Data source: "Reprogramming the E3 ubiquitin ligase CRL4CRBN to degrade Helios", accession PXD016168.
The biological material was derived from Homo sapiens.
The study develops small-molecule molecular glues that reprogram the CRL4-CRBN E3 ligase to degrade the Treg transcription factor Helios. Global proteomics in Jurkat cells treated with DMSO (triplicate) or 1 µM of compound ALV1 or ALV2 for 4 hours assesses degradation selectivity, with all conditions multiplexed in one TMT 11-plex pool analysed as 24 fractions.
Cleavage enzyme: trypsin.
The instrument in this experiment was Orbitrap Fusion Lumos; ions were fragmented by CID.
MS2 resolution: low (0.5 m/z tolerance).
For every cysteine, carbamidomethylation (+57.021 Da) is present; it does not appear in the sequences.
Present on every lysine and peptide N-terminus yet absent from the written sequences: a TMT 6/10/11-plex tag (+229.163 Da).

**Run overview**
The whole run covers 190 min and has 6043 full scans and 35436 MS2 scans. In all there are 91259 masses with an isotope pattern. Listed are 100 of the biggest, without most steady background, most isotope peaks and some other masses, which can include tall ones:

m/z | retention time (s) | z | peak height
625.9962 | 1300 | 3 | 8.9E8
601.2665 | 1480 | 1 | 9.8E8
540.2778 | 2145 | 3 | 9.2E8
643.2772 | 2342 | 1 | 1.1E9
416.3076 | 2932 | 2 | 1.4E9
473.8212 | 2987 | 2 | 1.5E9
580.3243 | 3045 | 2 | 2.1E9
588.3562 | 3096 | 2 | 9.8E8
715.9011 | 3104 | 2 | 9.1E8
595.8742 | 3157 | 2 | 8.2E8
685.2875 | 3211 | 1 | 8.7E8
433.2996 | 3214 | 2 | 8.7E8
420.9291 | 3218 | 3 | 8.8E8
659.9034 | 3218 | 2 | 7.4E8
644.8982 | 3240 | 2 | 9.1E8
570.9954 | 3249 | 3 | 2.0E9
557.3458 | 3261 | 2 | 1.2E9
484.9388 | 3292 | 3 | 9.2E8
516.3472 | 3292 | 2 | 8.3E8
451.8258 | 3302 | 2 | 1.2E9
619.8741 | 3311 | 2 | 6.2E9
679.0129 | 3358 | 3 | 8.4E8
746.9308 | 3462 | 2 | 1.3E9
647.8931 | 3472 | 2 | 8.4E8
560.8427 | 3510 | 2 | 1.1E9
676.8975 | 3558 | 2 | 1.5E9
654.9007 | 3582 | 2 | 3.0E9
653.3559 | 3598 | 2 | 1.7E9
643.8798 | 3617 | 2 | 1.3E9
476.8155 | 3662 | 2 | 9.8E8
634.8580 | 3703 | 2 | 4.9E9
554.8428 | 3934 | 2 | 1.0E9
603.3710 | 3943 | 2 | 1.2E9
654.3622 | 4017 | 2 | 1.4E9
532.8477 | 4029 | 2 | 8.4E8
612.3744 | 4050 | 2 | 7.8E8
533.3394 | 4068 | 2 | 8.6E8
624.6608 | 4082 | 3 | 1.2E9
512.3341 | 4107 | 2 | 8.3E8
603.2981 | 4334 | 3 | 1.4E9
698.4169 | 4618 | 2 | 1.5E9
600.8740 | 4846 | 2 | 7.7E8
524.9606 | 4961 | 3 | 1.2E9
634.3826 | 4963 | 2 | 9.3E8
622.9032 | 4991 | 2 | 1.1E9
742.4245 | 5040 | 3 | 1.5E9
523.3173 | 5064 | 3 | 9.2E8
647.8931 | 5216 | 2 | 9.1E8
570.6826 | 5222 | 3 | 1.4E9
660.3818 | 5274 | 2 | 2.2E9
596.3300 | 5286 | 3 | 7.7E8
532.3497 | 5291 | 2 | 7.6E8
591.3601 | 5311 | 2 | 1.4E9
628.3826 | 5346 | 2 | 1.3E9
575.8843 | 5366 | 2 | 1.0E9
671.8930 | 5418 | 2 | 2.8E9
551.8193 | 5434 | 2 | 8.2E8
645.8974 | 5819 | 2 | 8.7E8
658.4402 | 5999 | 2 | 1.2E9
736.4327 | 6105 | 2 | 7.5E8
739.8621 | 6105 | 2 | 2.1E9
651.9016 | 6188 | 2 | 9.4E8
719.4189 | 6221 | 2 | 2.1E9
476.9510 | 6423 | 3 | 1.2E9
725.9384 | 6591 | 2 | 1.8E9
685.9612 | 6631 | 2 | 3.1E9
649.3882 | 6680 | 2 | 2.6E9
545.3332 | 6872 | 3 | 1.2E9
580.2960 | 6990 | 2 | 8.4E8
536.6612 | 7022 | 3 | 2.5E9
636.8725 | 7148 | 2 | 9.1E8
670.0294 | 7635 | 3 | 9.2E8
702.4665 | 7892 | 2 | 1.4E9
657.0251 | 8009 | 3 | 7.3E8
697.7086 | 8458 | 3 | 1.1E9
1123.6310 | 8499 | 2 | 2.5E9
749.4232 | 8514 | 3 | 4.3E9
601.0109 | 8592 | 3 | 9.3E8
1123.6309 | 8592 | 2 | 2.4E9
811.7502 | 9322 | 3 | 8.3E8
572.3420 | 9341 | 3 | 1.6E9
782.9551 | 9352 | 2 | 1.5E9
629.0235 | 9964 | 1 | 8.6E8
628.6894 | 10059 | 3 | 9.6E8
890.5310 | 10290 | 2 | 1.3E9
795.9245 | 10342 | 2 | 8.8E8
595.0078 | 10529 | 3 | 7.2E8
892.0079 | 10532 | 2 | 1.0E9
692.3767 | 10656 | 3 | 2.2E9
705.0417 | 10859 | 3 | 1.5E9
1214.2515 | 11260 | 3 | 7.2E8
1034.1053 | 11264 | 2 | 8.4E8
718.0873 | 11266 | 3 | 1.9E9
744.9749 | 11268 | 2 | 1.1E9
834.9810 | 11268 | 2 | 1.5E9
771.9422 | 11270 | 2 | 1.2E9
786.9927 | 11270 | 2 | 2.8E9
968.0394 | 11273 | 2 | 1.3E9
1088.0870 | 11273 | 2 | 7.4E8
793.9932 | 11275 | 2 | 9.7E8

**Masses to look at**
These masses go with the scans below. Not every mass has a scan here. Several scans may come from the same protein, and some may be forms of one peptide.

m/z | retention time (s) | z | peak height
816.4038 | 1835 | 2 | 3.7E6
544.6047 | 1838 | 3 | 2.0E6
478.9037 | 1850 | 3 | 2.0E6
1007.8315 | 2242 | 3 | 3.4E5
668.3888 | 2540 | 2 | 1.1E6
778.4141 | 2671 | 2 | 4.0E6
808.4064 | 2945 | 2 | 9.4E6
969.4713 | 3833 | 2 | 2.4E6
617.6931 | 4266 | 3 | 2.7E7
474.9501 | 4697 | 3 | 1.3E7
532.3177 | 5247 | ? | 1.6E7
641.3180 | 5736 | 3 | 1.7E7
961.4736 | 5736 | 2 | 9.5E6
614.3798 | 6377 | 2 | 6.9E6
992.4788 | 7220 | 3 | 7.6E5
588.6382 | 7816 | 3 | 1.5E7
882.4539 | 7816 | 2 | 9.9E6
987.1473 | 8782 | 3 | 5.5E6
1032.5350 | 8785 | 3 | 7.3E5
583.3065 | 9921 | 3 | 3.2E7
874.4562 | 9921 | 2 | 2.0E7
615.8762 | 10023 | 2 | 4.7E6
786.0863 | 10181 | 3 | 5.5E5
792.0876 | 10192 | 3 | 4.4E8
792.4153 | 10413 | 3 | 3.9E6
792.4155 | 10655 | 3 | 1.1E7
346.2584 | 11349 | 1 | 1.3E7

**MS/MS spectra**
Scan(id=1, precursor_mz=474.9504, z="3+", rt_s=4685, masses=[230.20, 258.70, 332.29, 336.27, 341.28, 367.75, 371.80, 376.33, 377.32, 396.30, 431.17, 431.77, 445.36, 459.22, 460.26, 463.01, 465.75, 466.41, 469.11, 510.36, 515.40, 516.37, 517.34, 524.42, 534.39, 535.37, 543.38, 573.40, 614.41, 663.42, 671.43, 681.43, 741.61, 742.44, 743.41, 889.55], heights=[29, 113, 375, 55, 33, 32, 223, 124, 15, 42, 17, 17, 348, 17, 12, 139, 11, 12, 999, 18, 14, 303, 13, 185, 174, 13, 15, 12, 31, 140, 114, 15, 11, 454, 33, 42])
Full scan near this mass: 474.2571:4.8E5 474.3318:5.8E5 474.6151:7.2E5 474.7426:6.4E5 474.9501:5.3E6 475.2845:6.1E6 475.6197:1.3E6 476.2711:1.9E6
What each peak is: precursor-H2O³⁺ at 469.11, b6 at 742.44, b7²⁺ at 445.36, y3-H2O at 516.37, b6²⁺ at 371.80, y3 at 534.39, y4-H2O at 663.42, y1 at 376.33, b5 at 671.43, b5²⁺ at 336.27, y6-H2O²⁺ at 396.30, b7 at 889.55, b6 13C at 743.41, y4²⁺ at 341.28, y5-H2O²⁺ at 367.75, b4 at 614.41, b3 at 543.38, y1 13C at 377.32, y3 13C at 535.37, y3-H2O 13C at 517.34
Candidate sequences:
1) ELAAGAFGTK (confident)

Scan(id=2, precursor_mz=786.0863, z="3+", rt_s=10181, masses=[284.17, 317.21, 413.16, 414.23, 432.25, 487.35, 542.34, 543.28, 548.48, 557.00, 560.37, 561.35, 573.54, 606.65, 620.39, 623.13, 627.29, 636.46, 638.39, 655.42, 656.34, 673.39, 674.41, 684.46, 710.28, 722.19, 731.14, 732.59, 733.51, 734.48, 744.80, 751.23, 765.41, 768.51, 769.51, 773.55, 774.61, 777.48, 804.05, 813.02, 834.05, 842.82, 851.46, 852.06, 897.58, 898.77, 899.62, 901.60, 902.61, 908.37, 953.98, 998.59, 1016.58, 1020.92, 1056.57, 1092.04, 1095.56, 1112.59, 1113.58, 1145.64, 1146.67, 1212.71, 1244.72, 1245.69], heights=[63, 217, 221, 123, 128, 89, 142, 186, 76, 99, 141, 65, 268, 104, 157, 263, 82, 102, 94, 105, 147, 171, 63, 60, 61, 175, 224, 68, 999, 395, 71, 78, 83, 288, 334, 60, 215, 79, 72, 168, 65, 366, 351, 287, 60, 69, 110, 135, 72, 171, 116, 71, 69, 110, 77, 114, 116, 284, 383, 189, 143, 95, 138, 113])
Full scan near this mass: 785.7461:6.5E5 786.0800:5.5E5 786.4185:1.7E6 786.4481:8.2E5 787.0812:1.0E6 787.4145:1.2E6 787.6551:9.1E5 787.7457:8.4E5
What each peak is: nothing assigned
Candidate sequences: no reliable match

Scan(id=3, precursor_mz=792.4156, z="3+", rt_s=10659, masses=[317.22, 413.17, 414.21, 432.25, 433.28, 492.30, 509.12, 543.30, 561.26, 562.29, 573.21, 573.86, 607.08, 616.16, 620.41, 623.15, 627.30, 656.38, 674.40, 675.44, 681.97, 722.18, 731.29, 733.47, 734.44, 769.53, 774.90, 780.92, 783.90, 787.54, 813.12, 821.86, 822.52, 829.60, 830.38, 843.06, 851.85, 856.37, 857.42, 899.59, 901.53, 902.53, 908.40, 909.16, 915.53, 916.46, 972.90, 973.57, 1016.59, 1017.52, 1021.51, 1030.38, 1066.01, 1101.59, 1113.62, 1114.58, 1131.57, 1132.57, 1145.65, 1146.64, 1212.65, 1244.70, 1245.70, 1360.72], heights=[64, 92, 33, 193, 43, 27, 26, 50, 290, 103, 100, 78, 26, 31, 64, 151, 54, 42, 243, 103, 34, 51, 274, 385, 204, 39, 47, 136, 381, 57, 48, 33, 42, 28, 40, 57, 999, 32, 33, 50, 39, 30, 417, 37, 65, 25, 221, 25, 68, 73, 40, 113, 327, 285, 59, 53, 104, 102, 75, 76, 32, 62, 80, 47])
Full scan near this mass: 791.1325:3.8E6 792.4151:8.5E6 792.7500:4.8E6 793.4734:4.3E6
What each peak is: b13²⁺ at 851.85, b14²⁺ at 908.40, b4 at 733.47, b17²⁺ at 1066.01, y5 at 561.26, b11²⁺ at 731.29, y6 at 674.40, b15²⁺ at 972.90, b4 13C at 734.44, y4 at 432.25, b9²⁺ at 623.15, b16²⁺ at 1030.38, y10 at 1131.57, y6 13C at 675.44, y5 13C at 562.29, b8 at 1145.65, y8 at 915.53, b3 at 620.41, y3 at 317.22, b9 at 1244.70, y10-H2O at 1113.62, y7 at 787.54, y5-H2O at 543.30, y4 13C at 433.28, y6-H2O at 656.38, b5 at 830.38, y7-H2O at 769.53, b6 at 901.53, y15²⁺ at 821.86, y11-H2O at 1212.65, b2 at 492.30, y8 13C at 916.46
Candidate sequences:
1) YVQLPADEVDTQLLQ(deam)DAAR (confident)

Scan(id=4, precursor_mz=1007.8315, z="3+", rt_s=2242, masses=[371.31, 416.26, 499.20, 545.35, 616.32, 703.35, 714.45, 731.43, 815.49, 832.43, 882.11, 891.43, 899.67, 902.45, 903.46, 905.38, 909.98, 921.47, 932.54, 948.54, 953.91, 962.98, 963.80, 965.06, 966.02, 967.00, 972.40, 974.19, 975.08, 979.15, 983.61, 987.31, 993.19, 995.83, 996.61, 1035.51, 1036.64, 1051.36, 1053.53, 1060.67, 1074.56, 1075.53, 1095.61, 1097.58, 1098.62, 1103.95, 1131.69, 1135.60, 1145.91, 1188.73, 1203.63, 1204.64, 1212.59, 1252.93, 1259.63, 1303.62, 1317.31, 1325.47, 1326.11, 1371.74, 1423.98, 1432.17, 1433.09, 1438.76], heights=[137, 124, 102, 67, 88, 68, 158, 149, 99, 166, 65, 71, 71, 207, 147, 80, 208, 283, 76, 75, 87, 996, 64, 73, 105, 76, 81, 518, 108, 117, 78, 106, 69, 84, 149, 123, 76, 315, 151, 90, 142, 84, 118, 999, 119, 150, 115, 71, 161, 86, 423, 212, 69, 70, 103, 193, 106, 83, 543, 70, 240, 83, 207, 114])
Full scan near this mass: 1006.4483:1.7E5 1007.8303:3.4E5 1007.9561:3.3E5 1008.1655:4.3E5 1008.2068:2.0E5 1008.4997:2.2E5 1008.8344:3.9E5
What each peak is: y11 at 1097.58, b17²⁺ at 962.98, y24²⁺ at 1203.63, y26²⁺ at 1303.62, b6 at 832.43, b21²⁺ at 1145.91, y7-NH3 or b13²⁺ at 714.45, y10 at 996.61, y7 at 731.43, b2 at 416.26, y11 13C at 1098.62, y22²⁺ at 1095.61, y14 at 1438.76, y19²⁺ at 966.02, b11 at 1259.63, b4 at 616.32, b17-H2O²⁺ at 953.91, b16²⁺ at 905.38, y9 at 899.67, y12 at 1212.59, b5 at 703.35, b3 at 545.35, y17²⁺ at 882.11
Candidate sequences:
1) ADEASEGDSPAPARPEDTPPAPPPPPAR (confident)

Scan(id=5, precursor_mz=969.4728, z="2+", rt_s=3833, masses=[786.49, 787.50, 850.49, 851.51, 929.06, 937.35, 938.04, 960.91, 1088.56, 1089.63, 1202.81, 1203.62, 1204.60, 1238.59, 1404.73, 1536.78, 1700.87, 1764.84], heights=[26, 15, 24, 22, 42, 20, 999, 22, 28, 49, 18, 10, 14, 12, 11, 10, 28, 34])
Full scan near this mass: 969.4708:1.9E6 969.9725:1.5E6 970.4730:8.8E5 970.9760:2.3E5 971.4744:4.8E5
What each peak is: y9 at 1088.56, b6 at 850.49
Candidate sequences:
1) SM(ox)ATVDEEEQAVLDR (possible)

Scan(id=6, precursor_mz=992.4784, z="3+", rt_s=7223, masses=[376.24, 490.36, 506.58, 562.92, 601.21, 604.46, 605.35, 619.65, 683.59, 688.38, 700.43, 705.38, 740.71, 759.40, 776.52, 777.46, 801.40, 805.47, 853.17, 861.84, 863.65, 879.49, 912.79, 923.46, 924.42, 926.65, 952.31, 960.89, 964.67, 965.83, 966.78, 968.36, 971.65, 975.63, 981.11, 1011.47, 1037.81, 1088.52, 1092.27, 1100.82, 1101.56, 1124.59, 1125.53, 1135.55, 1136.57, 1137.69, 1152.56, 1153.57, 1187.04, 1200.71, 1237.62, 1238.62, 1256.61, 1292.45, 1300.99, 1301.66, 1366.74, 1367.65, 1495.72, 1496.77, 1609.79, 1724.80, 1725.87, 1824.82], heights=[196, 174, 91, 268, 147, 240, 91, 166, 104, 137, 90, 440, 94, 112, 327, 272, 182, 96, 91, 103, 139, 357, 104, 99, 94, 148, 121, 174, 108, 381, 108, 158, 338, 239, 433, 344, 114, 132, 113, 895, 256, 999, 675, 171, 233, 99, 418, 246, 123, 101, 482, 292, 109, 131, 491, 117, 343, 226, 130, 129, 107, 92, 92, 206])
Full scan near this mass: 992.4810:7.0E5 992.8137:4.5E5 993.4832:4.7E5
What each peak is: b8 at 1124.59, b17²⁺ at 1100.82, b8 13C at 1125.53, b21²⁺ at 1300.99, b9 at 1237.62, y4 at 705.38, y8 at 1152.56, b7 at 1011.47, b10 or y10 at 1366.74, y5 at 776.52, b9 13C at 1238.62, b8²⁺ at 562.92, y8 13C at 1153.57, y3 at 604.46, y1 at 376.24, b5 at 801.40, y2 at 490.36, y8-NH3 at 1135.55, y14²⁺ at 926.65, y4-NH3 at 688.38, y17²⁺ at 1088.52, b11 at 1495.72, b11 13C at 1496.77, b19²⁺ at 1187.04, y5-NH3 at 759.40, y12 or b12 at 1609.79, b14²⁺ at 912.79, y6 at 923.46, y12²⁺ or b12²⁺ at 805.47, y11²⁺ at 740.71, b13 13C at 1725.87, b13 at 1724.80, y3 13C at 605.35
Candidate sequences:
1) DDEPDPLILEENDVDNM(ox)ATNNK (confident)

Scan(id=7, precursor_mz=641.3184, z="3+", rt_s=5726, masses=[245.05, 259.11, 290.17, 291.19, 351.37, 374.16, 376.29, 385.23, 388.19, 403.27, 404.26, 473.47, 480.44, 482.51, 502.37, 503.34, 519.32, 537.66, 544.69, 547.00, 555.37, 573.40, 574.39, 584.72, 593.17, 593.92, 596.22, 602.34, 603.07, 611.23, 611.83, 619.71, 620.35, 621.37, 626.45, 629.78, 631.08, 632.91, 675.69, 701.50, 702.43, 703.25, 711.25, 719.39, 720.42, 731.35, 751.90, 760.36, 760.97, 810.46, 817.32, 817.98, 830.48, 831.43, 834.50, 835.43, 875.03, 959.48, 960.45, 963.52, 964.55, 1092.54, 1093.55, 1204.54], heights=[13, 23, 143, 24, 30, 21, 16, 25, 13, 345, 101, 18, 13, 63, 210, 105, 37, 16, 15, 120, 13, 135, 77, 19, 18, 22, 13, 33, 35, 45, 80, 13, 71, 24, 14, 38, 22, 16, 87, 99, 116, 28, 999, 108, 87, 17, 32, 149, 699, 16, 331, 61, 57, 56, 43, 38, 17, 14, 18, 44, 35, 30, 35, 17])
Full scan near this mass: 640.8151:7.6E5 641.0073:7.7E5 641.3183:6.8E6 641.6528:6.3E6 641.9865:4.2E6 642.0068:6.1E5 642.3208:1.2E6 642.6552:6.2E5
What each peak is: b11²⁺ at 711.25, y3 at 403.27, b13²⁺ at 817.32, y4 at 502.37, b12²⁺ at 760.36, y2 at 290.17, y5 at 573.40, b8²⁺ at 547.00, b5 at 719.39, y3 13C at 404.26, y6 at 701.50, b10²⁺ at 675.69, b4 at 620.35, b7²⁺ at 482.51, y7 at 830.48, b9²⁺ at 611.23, b7 at 963.52, b6 at 834.50, b3 at 519.32, y6²⁺ at 351.37, b8 at 1092.54, y3-H2O at 385.23, b4 13C at 621.37, y8 at 959.48
Candidate sequences:
1) SMATVDEEEQAVLDR (confident)

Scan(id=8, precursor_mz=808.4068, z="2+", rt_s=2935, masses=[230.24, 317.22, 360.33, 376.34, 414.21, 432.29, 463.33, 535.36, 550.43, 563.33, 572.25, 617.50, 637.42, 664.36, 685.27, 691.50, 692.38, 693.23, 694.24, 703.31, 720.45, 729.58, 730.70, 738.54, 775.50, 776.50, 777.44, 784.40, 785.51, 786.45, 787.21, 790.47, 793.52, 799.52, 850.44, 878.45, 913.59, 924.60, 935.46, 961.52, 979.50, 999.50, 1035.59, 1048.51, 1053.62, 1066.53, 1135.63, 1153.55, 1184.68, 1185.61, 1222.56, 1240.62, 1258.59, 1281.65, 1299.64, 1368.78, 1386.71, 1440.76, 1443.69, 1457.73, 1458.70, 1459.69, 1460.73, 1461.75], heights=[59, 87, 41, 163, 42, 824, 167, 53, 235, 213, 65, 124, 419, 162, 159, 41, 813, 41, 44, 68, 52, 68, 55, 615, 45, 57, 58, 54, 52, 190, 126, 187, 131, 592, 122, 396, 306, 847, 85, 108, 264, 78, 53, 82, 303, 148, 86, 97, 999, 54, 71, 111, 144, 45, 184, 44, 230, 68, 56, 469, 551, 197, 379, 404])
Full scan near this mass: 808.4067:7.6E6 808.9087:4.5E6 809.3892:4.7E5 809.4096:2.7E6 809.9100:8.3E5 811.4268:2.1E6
What each peak is: y8 at 1184.68, y6 at 924.60, b2 at 432.29, b4 at 692.38, y5 at 738.54, precursor-H2O²⁺ at 799.52, y4 at 637.42, b5 at 878.45, y7 at 1053.62, b6 at 979.50, y3 at 550.43, b3 at 563.33, y9 at 1299.64, y2 at 463.33, y1 at 376.34, a4 at 664.36, b7 at 1066.53, a5 at 850.44, b9 at 1240.62, b6-H2O at 961.52, b8 at 1153.55, b1 at 317.22, b8-H2O at 1135.63, b7-H2O at 1048.51, b9-H2O at 1222.56, y8 13C at 1185.61, y7-H2O at 1035.59, a3 at 535.36, y5-H2O at 720.45, y9-H2O at 1281.65, b2-H2O at 414.21, b4 13C at 693.23
Candidate sequences:
1) SDMEWTSSSK (confident)

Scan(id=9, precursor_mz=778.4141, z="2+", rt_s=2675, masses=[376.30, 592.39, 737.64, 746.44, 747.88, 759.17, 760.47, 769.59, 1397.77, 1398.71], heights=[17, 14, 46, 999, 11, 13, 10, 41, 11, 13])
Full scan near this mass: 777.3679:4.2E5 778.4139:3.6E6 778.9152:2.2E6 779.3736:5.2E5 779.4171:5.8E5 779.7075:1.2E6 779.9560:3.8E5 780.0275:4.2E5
What each peak is: precursor-H2O²⁺ at 769.59, y1 at 376.30, y3 at 592.39
Candidate sequences:
1) TWNM(ox)SVSEK (probable)

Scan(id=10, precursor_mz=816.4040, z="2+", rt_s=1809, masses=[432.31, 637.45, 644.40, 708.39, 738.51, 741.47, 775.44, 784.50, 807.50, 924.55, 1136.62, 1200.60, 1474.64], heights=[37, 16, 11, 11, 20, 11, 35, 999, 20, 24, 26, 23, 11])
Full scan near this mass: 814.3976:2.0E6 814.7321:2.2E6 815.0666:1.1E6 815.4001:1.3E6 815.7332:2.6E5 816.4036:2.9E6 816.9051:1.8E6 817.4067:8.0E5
Compared with scan 8, the neutral mass is about 15.99 Da heavier. The peaks in common include that scan's b2, y4, y5 and y6. Shifted by that mass: that scan's b4 to 708.39, y8 to 1200.60.
What each peak is: b2 at 432.31, y6 at 924.55, y8 at 1200.60, precursor-H2O²⁺ at 807.50, y5 at 738.51, y4 at 637.45, b4 at 708.39
Candidate sequences:
1) SDM(ox)EWTSSSK (probable)

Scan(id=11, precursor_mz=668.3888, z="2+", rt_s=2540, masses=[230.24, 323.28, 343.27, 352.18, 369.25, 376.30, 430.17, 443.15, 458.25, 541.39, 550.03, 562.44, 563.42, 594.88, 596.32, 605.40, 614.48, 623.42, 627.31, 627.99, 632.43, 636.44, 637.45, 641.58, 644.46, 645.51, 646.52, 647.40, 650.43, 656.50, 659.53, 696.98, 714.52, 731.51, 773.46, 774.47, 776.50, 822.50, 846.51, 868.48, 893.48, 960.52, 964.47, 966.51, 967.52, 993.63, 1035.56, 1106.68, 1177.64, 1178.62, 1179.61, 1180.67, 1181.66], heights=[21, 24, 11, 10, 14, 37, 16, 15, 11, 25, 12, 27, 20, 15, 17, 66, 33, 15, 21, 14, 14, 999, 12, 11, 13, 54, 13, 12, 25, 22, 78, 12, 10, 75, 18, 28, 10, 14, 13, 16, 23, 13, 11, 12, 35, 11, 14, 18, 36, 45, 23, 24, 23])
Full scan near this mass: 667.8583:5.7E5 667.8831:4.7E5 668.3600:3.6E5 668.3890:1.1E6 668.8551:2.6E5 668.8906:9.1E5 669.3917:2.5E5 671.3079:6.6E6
What each peak is: y1 at 376.30, b6 at 774.47, y2 at 562.44
Candidate sequences:
1) AGTLSDWK (possible)
2) LM(ox)DQNLK (unlikely)

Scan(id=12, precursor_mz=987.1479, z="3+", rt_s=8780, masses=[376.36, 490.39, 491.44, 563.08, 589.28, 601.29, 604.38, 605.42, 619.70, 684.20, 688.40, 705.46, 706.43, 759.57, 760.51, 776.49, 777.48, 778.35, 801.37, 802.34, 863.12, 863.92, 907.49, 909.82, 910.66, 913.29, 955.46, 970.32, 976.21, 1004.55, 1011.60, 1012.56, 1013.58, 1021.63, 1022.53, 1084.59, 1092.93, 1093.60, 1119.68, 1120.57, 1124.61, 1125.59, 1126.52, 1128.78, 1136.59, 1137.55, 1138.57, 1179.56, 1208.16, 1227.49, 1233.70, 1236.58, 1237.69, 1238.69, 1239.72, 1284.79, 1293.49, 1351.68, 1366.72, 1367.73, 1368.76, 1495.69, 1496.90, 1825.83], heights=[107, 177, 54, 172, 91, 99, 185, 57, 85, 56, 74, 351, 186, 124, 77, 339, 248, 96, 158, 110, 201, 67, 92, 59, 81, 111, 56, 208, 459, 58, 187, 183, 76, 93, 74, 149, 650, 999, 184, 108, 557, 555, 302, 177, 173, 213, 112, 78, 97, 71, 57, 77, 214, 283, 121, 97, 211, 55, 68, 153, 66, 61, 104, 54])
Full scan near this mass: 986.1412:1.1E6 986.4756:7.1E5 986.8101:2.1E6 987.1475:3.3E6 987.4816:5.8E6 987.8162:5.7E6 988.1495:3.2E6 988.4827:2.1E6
Compared with scan 6, this peptide measures about 15.99 Da lighter. Shared peaks include that scan's b8, b9, b11, y1, y2, y3, y4 and y5. Shifted by that mass, divided by the ion's charge: that scan's b17²⁺ to 1092.93, y6 to 907.49, y8 to 1136.59.
What each peak is: b17²⁺ at 1092.93, b8 at 1124.61, y4 at 705.46, y5 at 776.49, b9 at 1237.69, y18²⁺ at 1137.55, b15²⁺ at 970.32, b13²⁺ at 863.12, b7 at 1011.60, y4 13C at 706.43, y3 at 604.38, y2 at 490.39, y8 at 1136.59, b5 at 801.37, y1 at 376.36, y7 at 1021.63, y6 at 907.49, b3 at 589.28, y4-NH3 at 688.40, b10 at 1366.72, b11 at 1495.69, y7-NH3 at 1004.55, y3 13C at 605.42, y2 13C at 491.44
Candidate sequences:
1) DDEPDPLILEENDVDNMATNNK (confident)

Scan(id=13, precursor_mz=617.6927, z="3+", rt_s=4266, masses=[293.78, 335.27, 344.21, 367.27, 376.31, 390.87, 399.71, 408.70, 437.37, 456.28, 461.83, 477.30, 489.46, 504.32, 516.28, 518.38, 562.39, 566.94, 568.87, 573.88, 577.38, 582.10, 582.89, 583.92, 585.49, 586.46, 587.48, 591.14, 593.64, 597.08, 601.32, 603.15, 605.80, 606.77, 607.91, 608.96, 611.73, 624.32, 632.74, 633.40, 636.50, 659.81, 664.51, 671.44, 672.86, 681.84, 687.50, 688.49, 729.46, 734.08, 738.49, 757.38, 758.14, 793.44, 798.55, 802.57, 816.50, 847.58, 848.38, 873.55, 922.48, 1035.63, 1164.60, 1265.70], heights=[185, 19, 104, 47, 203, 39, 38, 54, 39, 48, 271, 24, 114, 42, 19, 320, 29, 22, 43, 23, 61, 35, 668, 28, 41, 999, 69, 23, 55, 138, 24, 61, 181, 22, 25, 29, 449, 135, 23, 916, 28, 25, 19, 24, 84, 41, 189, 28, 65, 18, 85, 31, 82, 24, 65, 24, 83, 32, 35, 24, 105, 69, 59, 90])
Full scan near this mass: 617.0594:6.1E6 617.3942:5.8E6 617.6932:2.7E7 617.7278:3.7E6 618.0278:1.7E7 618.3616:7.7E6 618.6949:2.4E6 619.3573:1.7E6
What each peak is: y3 at 586.46, b9²⁺ at 633.40, b8²⁺ at 582.89, precursor-H2O³⁺ at 611.73, b7²⁺ at 518.38, b6²⁺ at 461.83, y1 at 376.31, y4 at 687.50, y3²⁺ at 293.78, b9-H2O²⁺ at 624.32, y2 at 489.46, b6 at 922.48, y4²⁺ at 344.21, b9 at 1265.70, b11²⁺ at 738.49, b10-H2O²⁺ at 672.86, y5 at 816.50, y3 13C at 587.48, b7 at 1035.63, b11-H2O²⁺ at 729.46, y5-H2O at 798.55, b3 at 577.38, b8 at 1164.60, b1 at 367.27, b10²⁺ at 681.84, y4 13C at 688.49, b5 at 793.44, b8-H2O²⁺ at 573.88, b4 at 664.51
Candidate sequences:
1) HPISEELETPIK (confident)

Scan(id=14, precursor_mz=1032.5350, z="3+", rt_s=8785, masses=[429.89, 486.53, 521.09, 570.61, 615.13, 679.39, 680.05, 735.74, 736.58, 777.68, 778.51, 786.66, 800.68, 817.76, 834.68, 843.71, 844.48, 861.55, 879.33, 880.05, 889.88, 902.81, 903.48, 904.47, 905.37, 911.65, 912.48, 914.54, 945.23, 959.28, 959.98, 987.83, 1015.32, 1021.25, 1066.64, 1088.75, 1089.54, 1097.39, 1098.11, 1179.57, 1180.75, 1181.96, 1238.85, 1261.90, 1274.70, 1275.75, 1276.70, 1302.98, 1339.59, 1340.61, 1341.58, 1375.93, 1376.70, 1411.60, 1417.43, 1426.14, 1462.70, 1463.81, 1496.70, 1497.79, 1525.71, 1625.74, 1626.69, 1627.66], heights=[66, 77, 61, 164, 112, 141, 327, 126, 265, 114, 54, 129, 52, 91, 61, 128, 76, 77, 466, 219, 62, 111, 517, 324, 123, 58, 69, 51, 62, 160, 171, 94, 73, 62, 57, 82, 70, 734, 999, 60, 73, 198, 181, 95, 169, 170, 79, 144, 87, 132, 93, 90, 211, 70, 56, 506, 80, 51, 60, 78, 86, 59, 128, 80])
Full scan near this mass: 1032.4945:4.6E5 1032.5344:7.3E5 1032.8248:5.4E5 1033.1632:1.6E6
What each peak is: b16²⁺ at 959.98, y10 13C at 1275.75, y10 at 1274.70, y5 at 777.68, y17²⁺ at 987.83, b13²⁺ at 817.76, y11 at 1375.93, y12 at 1462.70, b12 at 1496.70, b15²⁺ at 911.65, y5 13C at 778.51, y13²⁺ at 800.68, y12 13C at 1463.81
Candidate sequences:
1) SDFQCVVGFGGIHSTPSTVLSDQAK (probable)

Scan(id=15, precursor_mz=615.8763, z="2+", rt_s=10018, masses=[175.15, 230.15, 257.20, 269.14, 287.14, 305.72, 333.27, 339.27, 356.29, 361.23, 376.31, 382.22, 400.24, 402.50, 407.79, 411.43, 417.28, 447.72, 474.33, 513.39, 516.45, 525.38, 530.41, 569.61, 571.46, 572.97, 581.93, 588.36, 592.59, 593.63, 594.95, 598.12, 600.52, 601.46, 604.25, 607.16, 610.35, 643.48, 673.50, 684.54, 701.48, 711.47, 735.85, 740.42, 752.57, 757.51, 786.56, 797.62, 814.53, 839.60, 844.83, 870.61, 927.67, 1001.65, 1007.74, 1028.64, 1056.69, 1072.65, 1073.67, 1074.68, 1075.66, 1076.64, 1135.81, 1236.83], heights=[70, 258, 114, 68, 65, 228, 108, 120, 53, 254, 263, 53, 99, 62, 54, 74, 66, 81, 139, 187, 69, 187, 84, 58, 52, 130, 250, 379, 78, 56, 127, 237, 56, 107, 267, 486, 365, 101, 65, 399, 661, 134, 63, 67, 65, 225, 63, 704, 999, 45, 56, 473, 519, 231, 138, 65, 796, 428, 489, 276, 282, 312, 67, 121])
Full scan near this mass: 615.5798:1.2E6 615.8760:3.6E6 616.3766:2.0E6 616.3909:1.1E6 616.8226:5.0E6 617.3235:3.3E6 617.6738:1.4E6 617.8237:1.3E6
What each peak is: b5 at 814.53, b7 at 1056.69, b4 at 701.48, b6 at 927.67, precursor-H2O²⁺ at 607.16, y7 at 870.61, b3 at 588.36, b1 at 361.23, y6 at 757.51, y4-NH3 at 513.39, b2 at 474.33, a1 at 333.27, y5 at 643.48, y3-NH3 at 400.24, y4 at 530.41, y1 at 175.15, y6-NH3 at 740.42, y3 at 417.28, y2-NH3 at 287.14, a4 at 673.50, a7 at 1028.64, a5 at 786.56, b3-NH3 at 571.46
Candidate sequences:
1) MLNLLLER (confident)

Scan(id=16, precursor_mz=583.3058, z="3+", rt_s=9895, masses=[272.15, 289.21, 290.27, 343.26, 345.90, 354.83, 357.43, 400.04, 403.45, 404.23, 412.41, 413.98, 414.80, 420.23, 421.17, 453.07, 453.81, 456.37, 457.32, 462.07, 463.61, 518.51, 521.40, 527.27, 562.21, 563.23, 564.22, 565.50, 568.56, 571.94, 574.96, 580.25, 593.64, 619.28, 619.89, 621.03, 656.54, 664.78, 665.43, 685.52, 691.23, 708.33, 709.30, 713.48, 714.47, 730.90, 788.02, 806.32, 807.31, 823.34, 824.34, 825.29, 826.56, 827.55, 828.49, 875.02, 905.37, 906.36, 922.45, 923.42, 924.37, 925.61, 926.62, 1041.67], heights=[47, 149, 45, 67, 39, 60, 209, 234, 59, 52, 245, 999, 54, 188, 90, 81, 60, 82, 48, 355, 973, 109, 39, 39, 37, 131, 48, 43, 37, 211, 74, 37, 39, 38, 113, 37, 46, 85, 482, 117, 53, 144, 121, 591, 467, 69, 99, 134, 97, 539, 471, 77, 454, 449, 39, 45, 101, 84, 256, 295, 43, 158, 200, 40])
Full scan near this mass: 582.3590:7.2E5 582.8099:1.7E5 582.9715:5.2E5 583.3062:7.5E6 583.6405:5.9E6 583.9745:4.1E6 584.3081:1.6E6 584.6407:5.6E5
What each peak is: b5²⁺ at 413.98, b6²⁺ at 463.61, b4 at 713.48, y6 at 823.34, b5 at 826.56, y7²⁺ at 462.07, y7 at 922.45, y6²⁺ at 412.41, b4²⁺ at 357.43, y3 at 420.23, b6 at 925.61, y2 at 289.21, y5 at 708.33, y6-NH3 at 806.32, y4-NH3 at 563.23, a4 at 685.52, y8²⁺ at 518.51, y7-NH3 at 905.37, b9²⁺ at 664.78, b2 at 456.37, b1 at 343.26, y5²⁺ at 354.83, y4-NH3 13C at 564.22, y2-NH3 at 272.15, y4 at 580.25, y4-H2O at 562.21
Candidate sequences:
1) LLQEIVDQCMNR (confident)

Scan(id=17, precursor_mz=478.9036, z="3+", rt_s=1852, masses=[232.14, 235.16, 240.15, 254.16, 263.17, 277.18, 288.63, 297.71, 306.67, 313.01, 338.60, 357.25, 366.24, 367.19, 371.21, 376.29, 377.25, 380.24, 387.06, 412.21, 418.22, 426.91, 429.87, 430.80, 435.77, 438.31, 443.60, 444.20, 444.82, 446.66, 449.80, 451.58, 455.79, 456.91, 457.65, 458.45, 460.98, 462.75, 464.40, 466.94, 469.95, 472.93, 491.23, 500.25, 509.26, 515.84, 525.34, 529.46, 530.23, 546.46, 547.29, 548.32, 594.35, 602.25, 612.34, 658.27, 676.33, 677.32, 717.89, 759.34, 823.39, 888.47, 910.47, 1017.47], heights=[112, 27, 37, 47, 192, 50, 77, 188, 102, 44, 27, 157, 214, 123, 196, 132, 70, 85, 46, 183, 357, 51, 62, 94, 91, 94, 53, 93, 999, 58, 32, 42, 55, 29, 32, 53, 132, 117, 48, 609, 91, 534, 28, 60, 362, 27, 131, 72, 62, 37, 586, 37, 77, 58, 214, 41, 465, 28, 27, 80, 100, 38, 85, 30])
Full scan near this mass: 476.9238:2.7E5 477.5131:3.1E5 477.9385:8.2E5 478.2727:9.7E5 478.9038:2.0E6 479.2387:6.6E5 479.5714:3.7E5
What each peak is: b6²⁺ at 444.82, y4 at 547.29, precursor-H2O³⁺ at 472.93, y5 at 676.33, b7²⁺ at 509.26, y3 at 418.22, b4 at 612.34, b5-H2O²⁺ at 371.21, b3²⁺ at 263.17, y6²⁺ at 412.21, b3 at 525.34, y2 at 232.14, b4²⁺ at 306.67, y6 at 823.39, b2 at 438.31, b6-H2O²⁺ at 435.77, b5²⁺ at 380.24, y7 at 910.47, b5 at 759.34, b4-H2O at 594.35, b8²⁺ at 602.25, y7²⁺ at 455.79, y5-H2O at 658.27, b6 at 888.47, y4 13C at 548.32, b7 at 1017.47, y5 13C at 677.32, y5²⁺ at 338.60
Candidate sequences:
1) HASSFEEWGR (confident)

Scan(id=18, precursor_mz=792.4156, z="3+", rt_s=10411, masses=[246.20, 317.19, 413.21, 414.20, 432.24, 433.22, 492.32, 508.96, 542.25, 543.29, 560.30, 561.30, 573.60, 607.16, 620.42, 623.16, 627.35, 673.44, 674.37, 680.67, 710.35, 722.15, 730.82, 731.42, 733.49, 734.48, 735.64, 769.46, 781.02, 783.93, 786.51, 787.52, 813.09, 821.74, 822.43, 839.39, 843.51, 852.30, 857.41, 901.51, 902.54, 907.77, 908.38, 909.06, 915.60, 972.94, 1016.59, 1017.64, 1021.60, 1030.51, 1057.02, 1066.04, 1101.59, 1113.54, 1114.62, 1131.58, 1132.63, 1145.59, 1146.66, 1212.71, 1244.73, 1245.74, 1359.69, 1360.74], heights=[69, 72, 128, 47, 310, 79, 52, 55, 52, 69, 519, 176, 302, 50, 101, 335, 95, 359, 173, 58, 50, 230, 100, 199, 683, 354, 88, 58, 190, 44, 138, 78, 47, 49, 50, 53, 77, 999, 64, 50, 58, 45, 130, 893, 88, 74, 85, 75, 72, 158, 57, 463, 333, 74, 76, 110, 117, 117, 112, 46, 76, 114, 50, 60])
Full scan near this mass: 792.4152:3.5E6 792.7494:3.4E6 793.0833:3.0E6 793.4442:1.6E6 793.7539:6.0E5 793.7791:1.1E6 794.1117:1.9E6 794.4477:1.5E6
The same precursor as scan 3, but 4 min earlier. A modification may sit on another residue here, which would move the fragments between the two sites. Recurring here: that scan's b13²⁺, b14²⁺, b16²⁺, b17²⁺, y3, y4, y8 and y10.
What each peak is: b13²⁺ at 852.30, b4 at 733.49, y5 at 560.30, b17²⁺ at 1066.04, y6 at 673.44, b4 13C at 734.48, b9²⁺ at 623.16, y4 at 432.24, b8²⁺ at 573.60, b11-H2O²⁺ at 722.15, y5 13C at 561.30, y6 13C at 674.37, b16²⁺ at 1030.51, y7 at 786.51, b14²⁺ at 908.38, b8 at 1145.59, y10 at 1131.58, b3 at 620.42, b11²⁺ at 730.82, y8 at 915.60, y9 or b7 at 1016.59, y4 13C at 433.22, y7 13C at 787.52, b9 at 1244.73, y10-H2O at 1113.54, y3 at 317.19, y2 at 246.20, y5-NH3 at 543.29, y7-NH3 at 769.46, y5-H2O at 542.25, b2 at 492.32, b6 at 901.51, y15-H2O²⁺ at 813.09, y11-H2O at 1212.71
Candidate sequences:
1) YVQLPADEVDTQ(deam)LLQDAAR (probable)

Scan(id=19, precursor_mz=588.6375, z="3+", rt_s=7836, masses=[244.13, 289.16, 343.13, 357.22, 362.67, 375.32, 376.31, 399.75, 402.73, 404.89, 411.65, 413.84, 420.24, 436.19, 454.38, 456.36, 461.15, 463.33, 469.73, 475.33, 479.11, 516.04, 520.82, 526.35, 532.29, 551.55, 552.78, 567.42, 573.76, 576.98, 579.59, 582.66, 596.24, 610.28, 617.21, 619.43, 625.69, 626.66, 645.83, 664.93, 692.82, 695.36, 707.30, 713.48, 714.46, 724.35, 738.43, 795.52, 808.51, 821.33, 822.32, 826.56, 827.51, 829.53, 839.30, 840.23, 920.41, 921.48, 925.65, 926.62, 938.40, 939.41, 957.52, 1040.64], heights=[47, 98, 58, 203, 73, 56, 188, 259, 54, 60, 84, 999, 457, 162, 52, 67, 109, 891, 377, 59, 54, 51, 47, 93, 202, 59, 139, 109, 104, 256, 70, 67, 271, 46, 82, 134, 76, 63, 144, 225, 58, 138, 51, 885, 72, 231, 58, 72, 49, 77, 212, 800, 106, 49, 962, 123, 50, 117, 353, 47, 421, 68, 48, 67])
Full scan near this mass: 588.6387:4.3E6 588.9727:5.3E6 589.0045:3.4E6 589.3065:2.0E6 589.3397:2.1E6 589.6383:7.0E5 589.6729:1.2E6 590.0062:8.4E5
Compared with scan 16, this peptide measures about 16.00 Da heavier. Shared peaks include that scan's b4, b4²⁺, b5, b5²⁺, b6, b6²⁺, b9²⁺ and y2. Moved by the same mass, divided by the ion's charge: scan 16's y3 to 436.19, y4 to 596.24, y5 to 724.35, y5²⁺ to 362.67, y6 to 839.30.
What each peak is: b5²⁺ at 413.84, y6 at 839.30, b6²⁺ at 463.33, b4 at 713.48, b5 at 826.56, y6²⁺ at 420.24, y7 at 938.40, y7²⁺ at 469.73, b6 at 925.65, y4 at 596.24, y5 at 724.35, b9²⁺ at 664.93, y6-NH3 at 822.32, b4²⁺ at 357.22, y3 at 436.19, y10-H2O²⁺ at 645.83, b4-H2O at 695.36, y6 13C at 840.23, b3-NH3 at 567.42, b5 13C at 827.51, y2 at 289.16, y8²⁺ at 526.35, y6-NH3²⁺ or y6-H2O²⁺ at 411.65, y6-H2O at 821.33, y5²⁺ at 362.67, b4 13C at 714.46, b11²⁺ at 795.52, y7 13C at 939.41, b7 at 1040.64, b2 at 456.36, b1 at 343.13, b10²⁺ at 738.43, b6-H2O²⁺ at 454.38, y5-NH3 at 707.30, y7-H2O at 920.41, b5-H2O at 808.51, b6 13C at 926.62, b7²⁺ at 520.82
Candidate sequences:
1) LLQEIVDQCM(ox)NR (confident)

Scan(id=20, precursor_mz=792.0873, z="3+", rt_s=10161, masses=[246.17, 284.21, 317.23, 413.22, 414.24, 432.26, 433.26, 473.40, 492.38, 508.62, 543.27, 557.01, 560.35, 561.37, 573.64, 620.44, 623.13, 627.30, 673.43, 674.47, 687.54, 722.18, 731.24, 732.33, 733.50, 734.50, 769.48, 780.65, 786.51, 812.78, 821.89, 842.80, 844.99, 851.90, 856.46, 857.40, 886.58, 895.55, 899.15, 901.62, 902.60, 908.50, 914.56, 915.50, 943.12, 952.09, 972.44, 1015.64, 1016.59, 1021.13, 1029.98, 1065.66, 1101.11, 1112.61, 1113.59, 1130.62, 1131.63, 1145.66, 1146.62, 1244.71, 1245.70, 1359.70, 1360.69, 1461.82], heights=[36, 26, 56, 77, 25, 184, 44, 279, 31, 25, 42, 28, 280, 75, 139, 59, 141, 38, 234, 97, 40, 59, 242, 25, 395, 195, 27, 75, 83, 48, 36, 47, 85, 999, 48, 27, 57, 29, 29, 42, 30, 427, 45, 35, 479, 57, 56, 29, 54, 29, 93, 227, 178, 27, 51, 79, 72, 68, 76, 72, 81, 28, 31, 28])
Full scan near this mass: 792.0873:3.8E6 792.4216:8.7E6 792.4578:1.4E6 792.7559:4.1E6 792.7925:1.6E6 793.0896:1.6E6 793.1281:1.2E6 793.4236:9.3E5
Compared with scan 3, the neutral mass is about 0.98 Da lighter. Recurring here: that scan's b8, b9, b9²⁺, b11²⁺, b13²⁺, b16²⁺, y3 and y4.
What each peak is: b13²⁺ at 851.90, b4 at 733.50, y5 at 560.35, b11²⁺ at 731.24, y6 at 673.43, b4 13C at 734.50, y4 at 432.26, b9²⁺ at 623.13, b8²⁺ at 573.64, y6 13C at 674.47, b16²⁺ at 1029.98, y7 at 786.51, y10 at 1130.62, y5 13C at 561.37, b9 at 1244.71, b8 at 1145.66, b3 at 620.44, y3 at 317.23, b7 at 1016.59, y10-NH3 at 1113.59, y8 at 914.56, y4 13C at 433.26, b6 at 901.62, y5-NH3 at 543.27, y2 at 246.17, b2 at 492.38, b6 13C at 902.60, b14-H2O²⁺ at 899.15, y9 at 1015.64, b10 at 1359.70, y10-H2O at 1112.61, y7-NH3 at 769.48
Candidate sequences:
1) YVQLPADEVDTQLLQDAAR (confident)

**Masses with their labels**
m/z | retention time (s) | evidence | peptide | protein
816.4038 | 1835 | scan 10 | SDM(ox)EWTSSSK | HLTF
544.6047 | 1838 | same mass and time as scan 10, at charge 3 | SDM(ox)EWTSSSK | HLTF
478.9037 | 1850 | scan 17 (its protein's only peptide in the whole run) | HASSFEEWGR | ZNF335 (rests on one peptide)
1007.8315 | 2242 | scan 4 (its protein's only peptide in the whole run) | ADEASEGDSPAPARPEDTPPAPPPPPAR | FBXO46 (rests on one peptide)
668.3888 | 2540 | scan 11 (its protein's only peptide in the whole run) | AGTLSDWK (uncertain) | CCDC191, if the peptide is right (rests on one peptide)
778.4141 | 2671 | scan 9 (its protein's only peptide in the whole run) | TWNM(ox)SVSEK | THNSL1 (rests on one peptide)
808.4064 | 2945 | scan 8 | SDMEWTSSSK | HLTF
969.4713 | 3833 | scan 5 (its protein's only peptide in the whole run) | SM(ox)ATVDEEEQAVLDR (uncertain) | NUDCD3, if the peptide is right (rests on one peptide)
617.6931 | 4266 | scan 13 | HPISEELETPIK | TOPBP1
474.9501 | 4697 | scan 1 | ELAAGAFGTK | HLTF
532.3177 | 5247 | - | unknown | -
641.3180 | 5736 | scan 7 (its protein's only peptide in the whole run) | SMATVDEEEQAVLDR | NUDCD3 (rests on one peptide)
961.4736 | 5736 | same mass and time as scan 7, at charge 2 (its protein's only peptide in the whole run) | SMATVDEEEQAVLDR | NUDCD3 (rests on one peptide)
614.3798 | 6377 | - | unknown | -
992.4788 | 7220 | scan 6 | DDEPDPLILEENDVDNM(ox)ATNNK | TOPBP1
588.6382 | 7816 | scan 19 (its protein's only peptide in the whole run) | LLQEIVDQCM(ox)NR | SPTLC1 (rests on one peptide)
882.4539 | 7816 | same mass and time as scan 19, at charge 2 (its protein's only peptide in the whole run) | LLQEIVDQCM(ox)NR | SPTLC1 (rests on one peptide)
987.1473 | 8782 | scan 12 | DDEPDPLILEENDVDNMATNNK | TOPBP1
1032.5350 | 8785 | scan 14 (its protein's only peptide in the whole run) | SDFQCVVGFGGIHSTPSTVLSDQAK | KLHL22 (rests on one peptide)
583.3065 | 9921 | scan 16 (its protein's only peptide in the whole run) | LLQEIVDQCMNR | SPTLC1 (rests on one peptide)
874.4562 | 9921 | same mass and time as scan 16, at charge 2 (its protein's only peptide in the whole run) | LLQEIVDQCMNR | SPTLC1 (rests on one peptide)
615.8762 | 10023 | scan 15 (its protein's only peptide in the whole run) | MLNLLLER | CDC25C (rests on one peptide)
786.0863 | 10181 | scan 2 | unknown | -
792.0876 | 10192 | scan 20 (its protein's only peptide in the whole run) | YVQLPADEVDTQLLQDAAR | LSM2 (rests on one peptide)
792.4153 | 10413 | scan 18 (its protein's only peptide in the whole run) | YVQLPADEVDTQ(deam)LLQDAAR | LSM2 (rests on one peptide)
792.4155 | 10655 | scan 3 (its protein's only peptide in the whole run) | YVQLPADEVDTQLLQ(deam)DAAR | LSM2 (rests on one peptide)
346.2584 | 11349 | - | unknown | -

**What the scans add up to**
- Scans 1, 8 and 10: 2 peptides of Helicase-like transcription factor (HLTF, Q14527). These scans cover residues 825-834 and 979-988 of its 1009 residues.
- Scans 6, 12 and 13: 2 peptides of DNA topoisomerase 2-binding protein 1 (TOPBP1, Q92547). These scans cover residues 1023-1044 and 1213-1224 of its 1522 residues.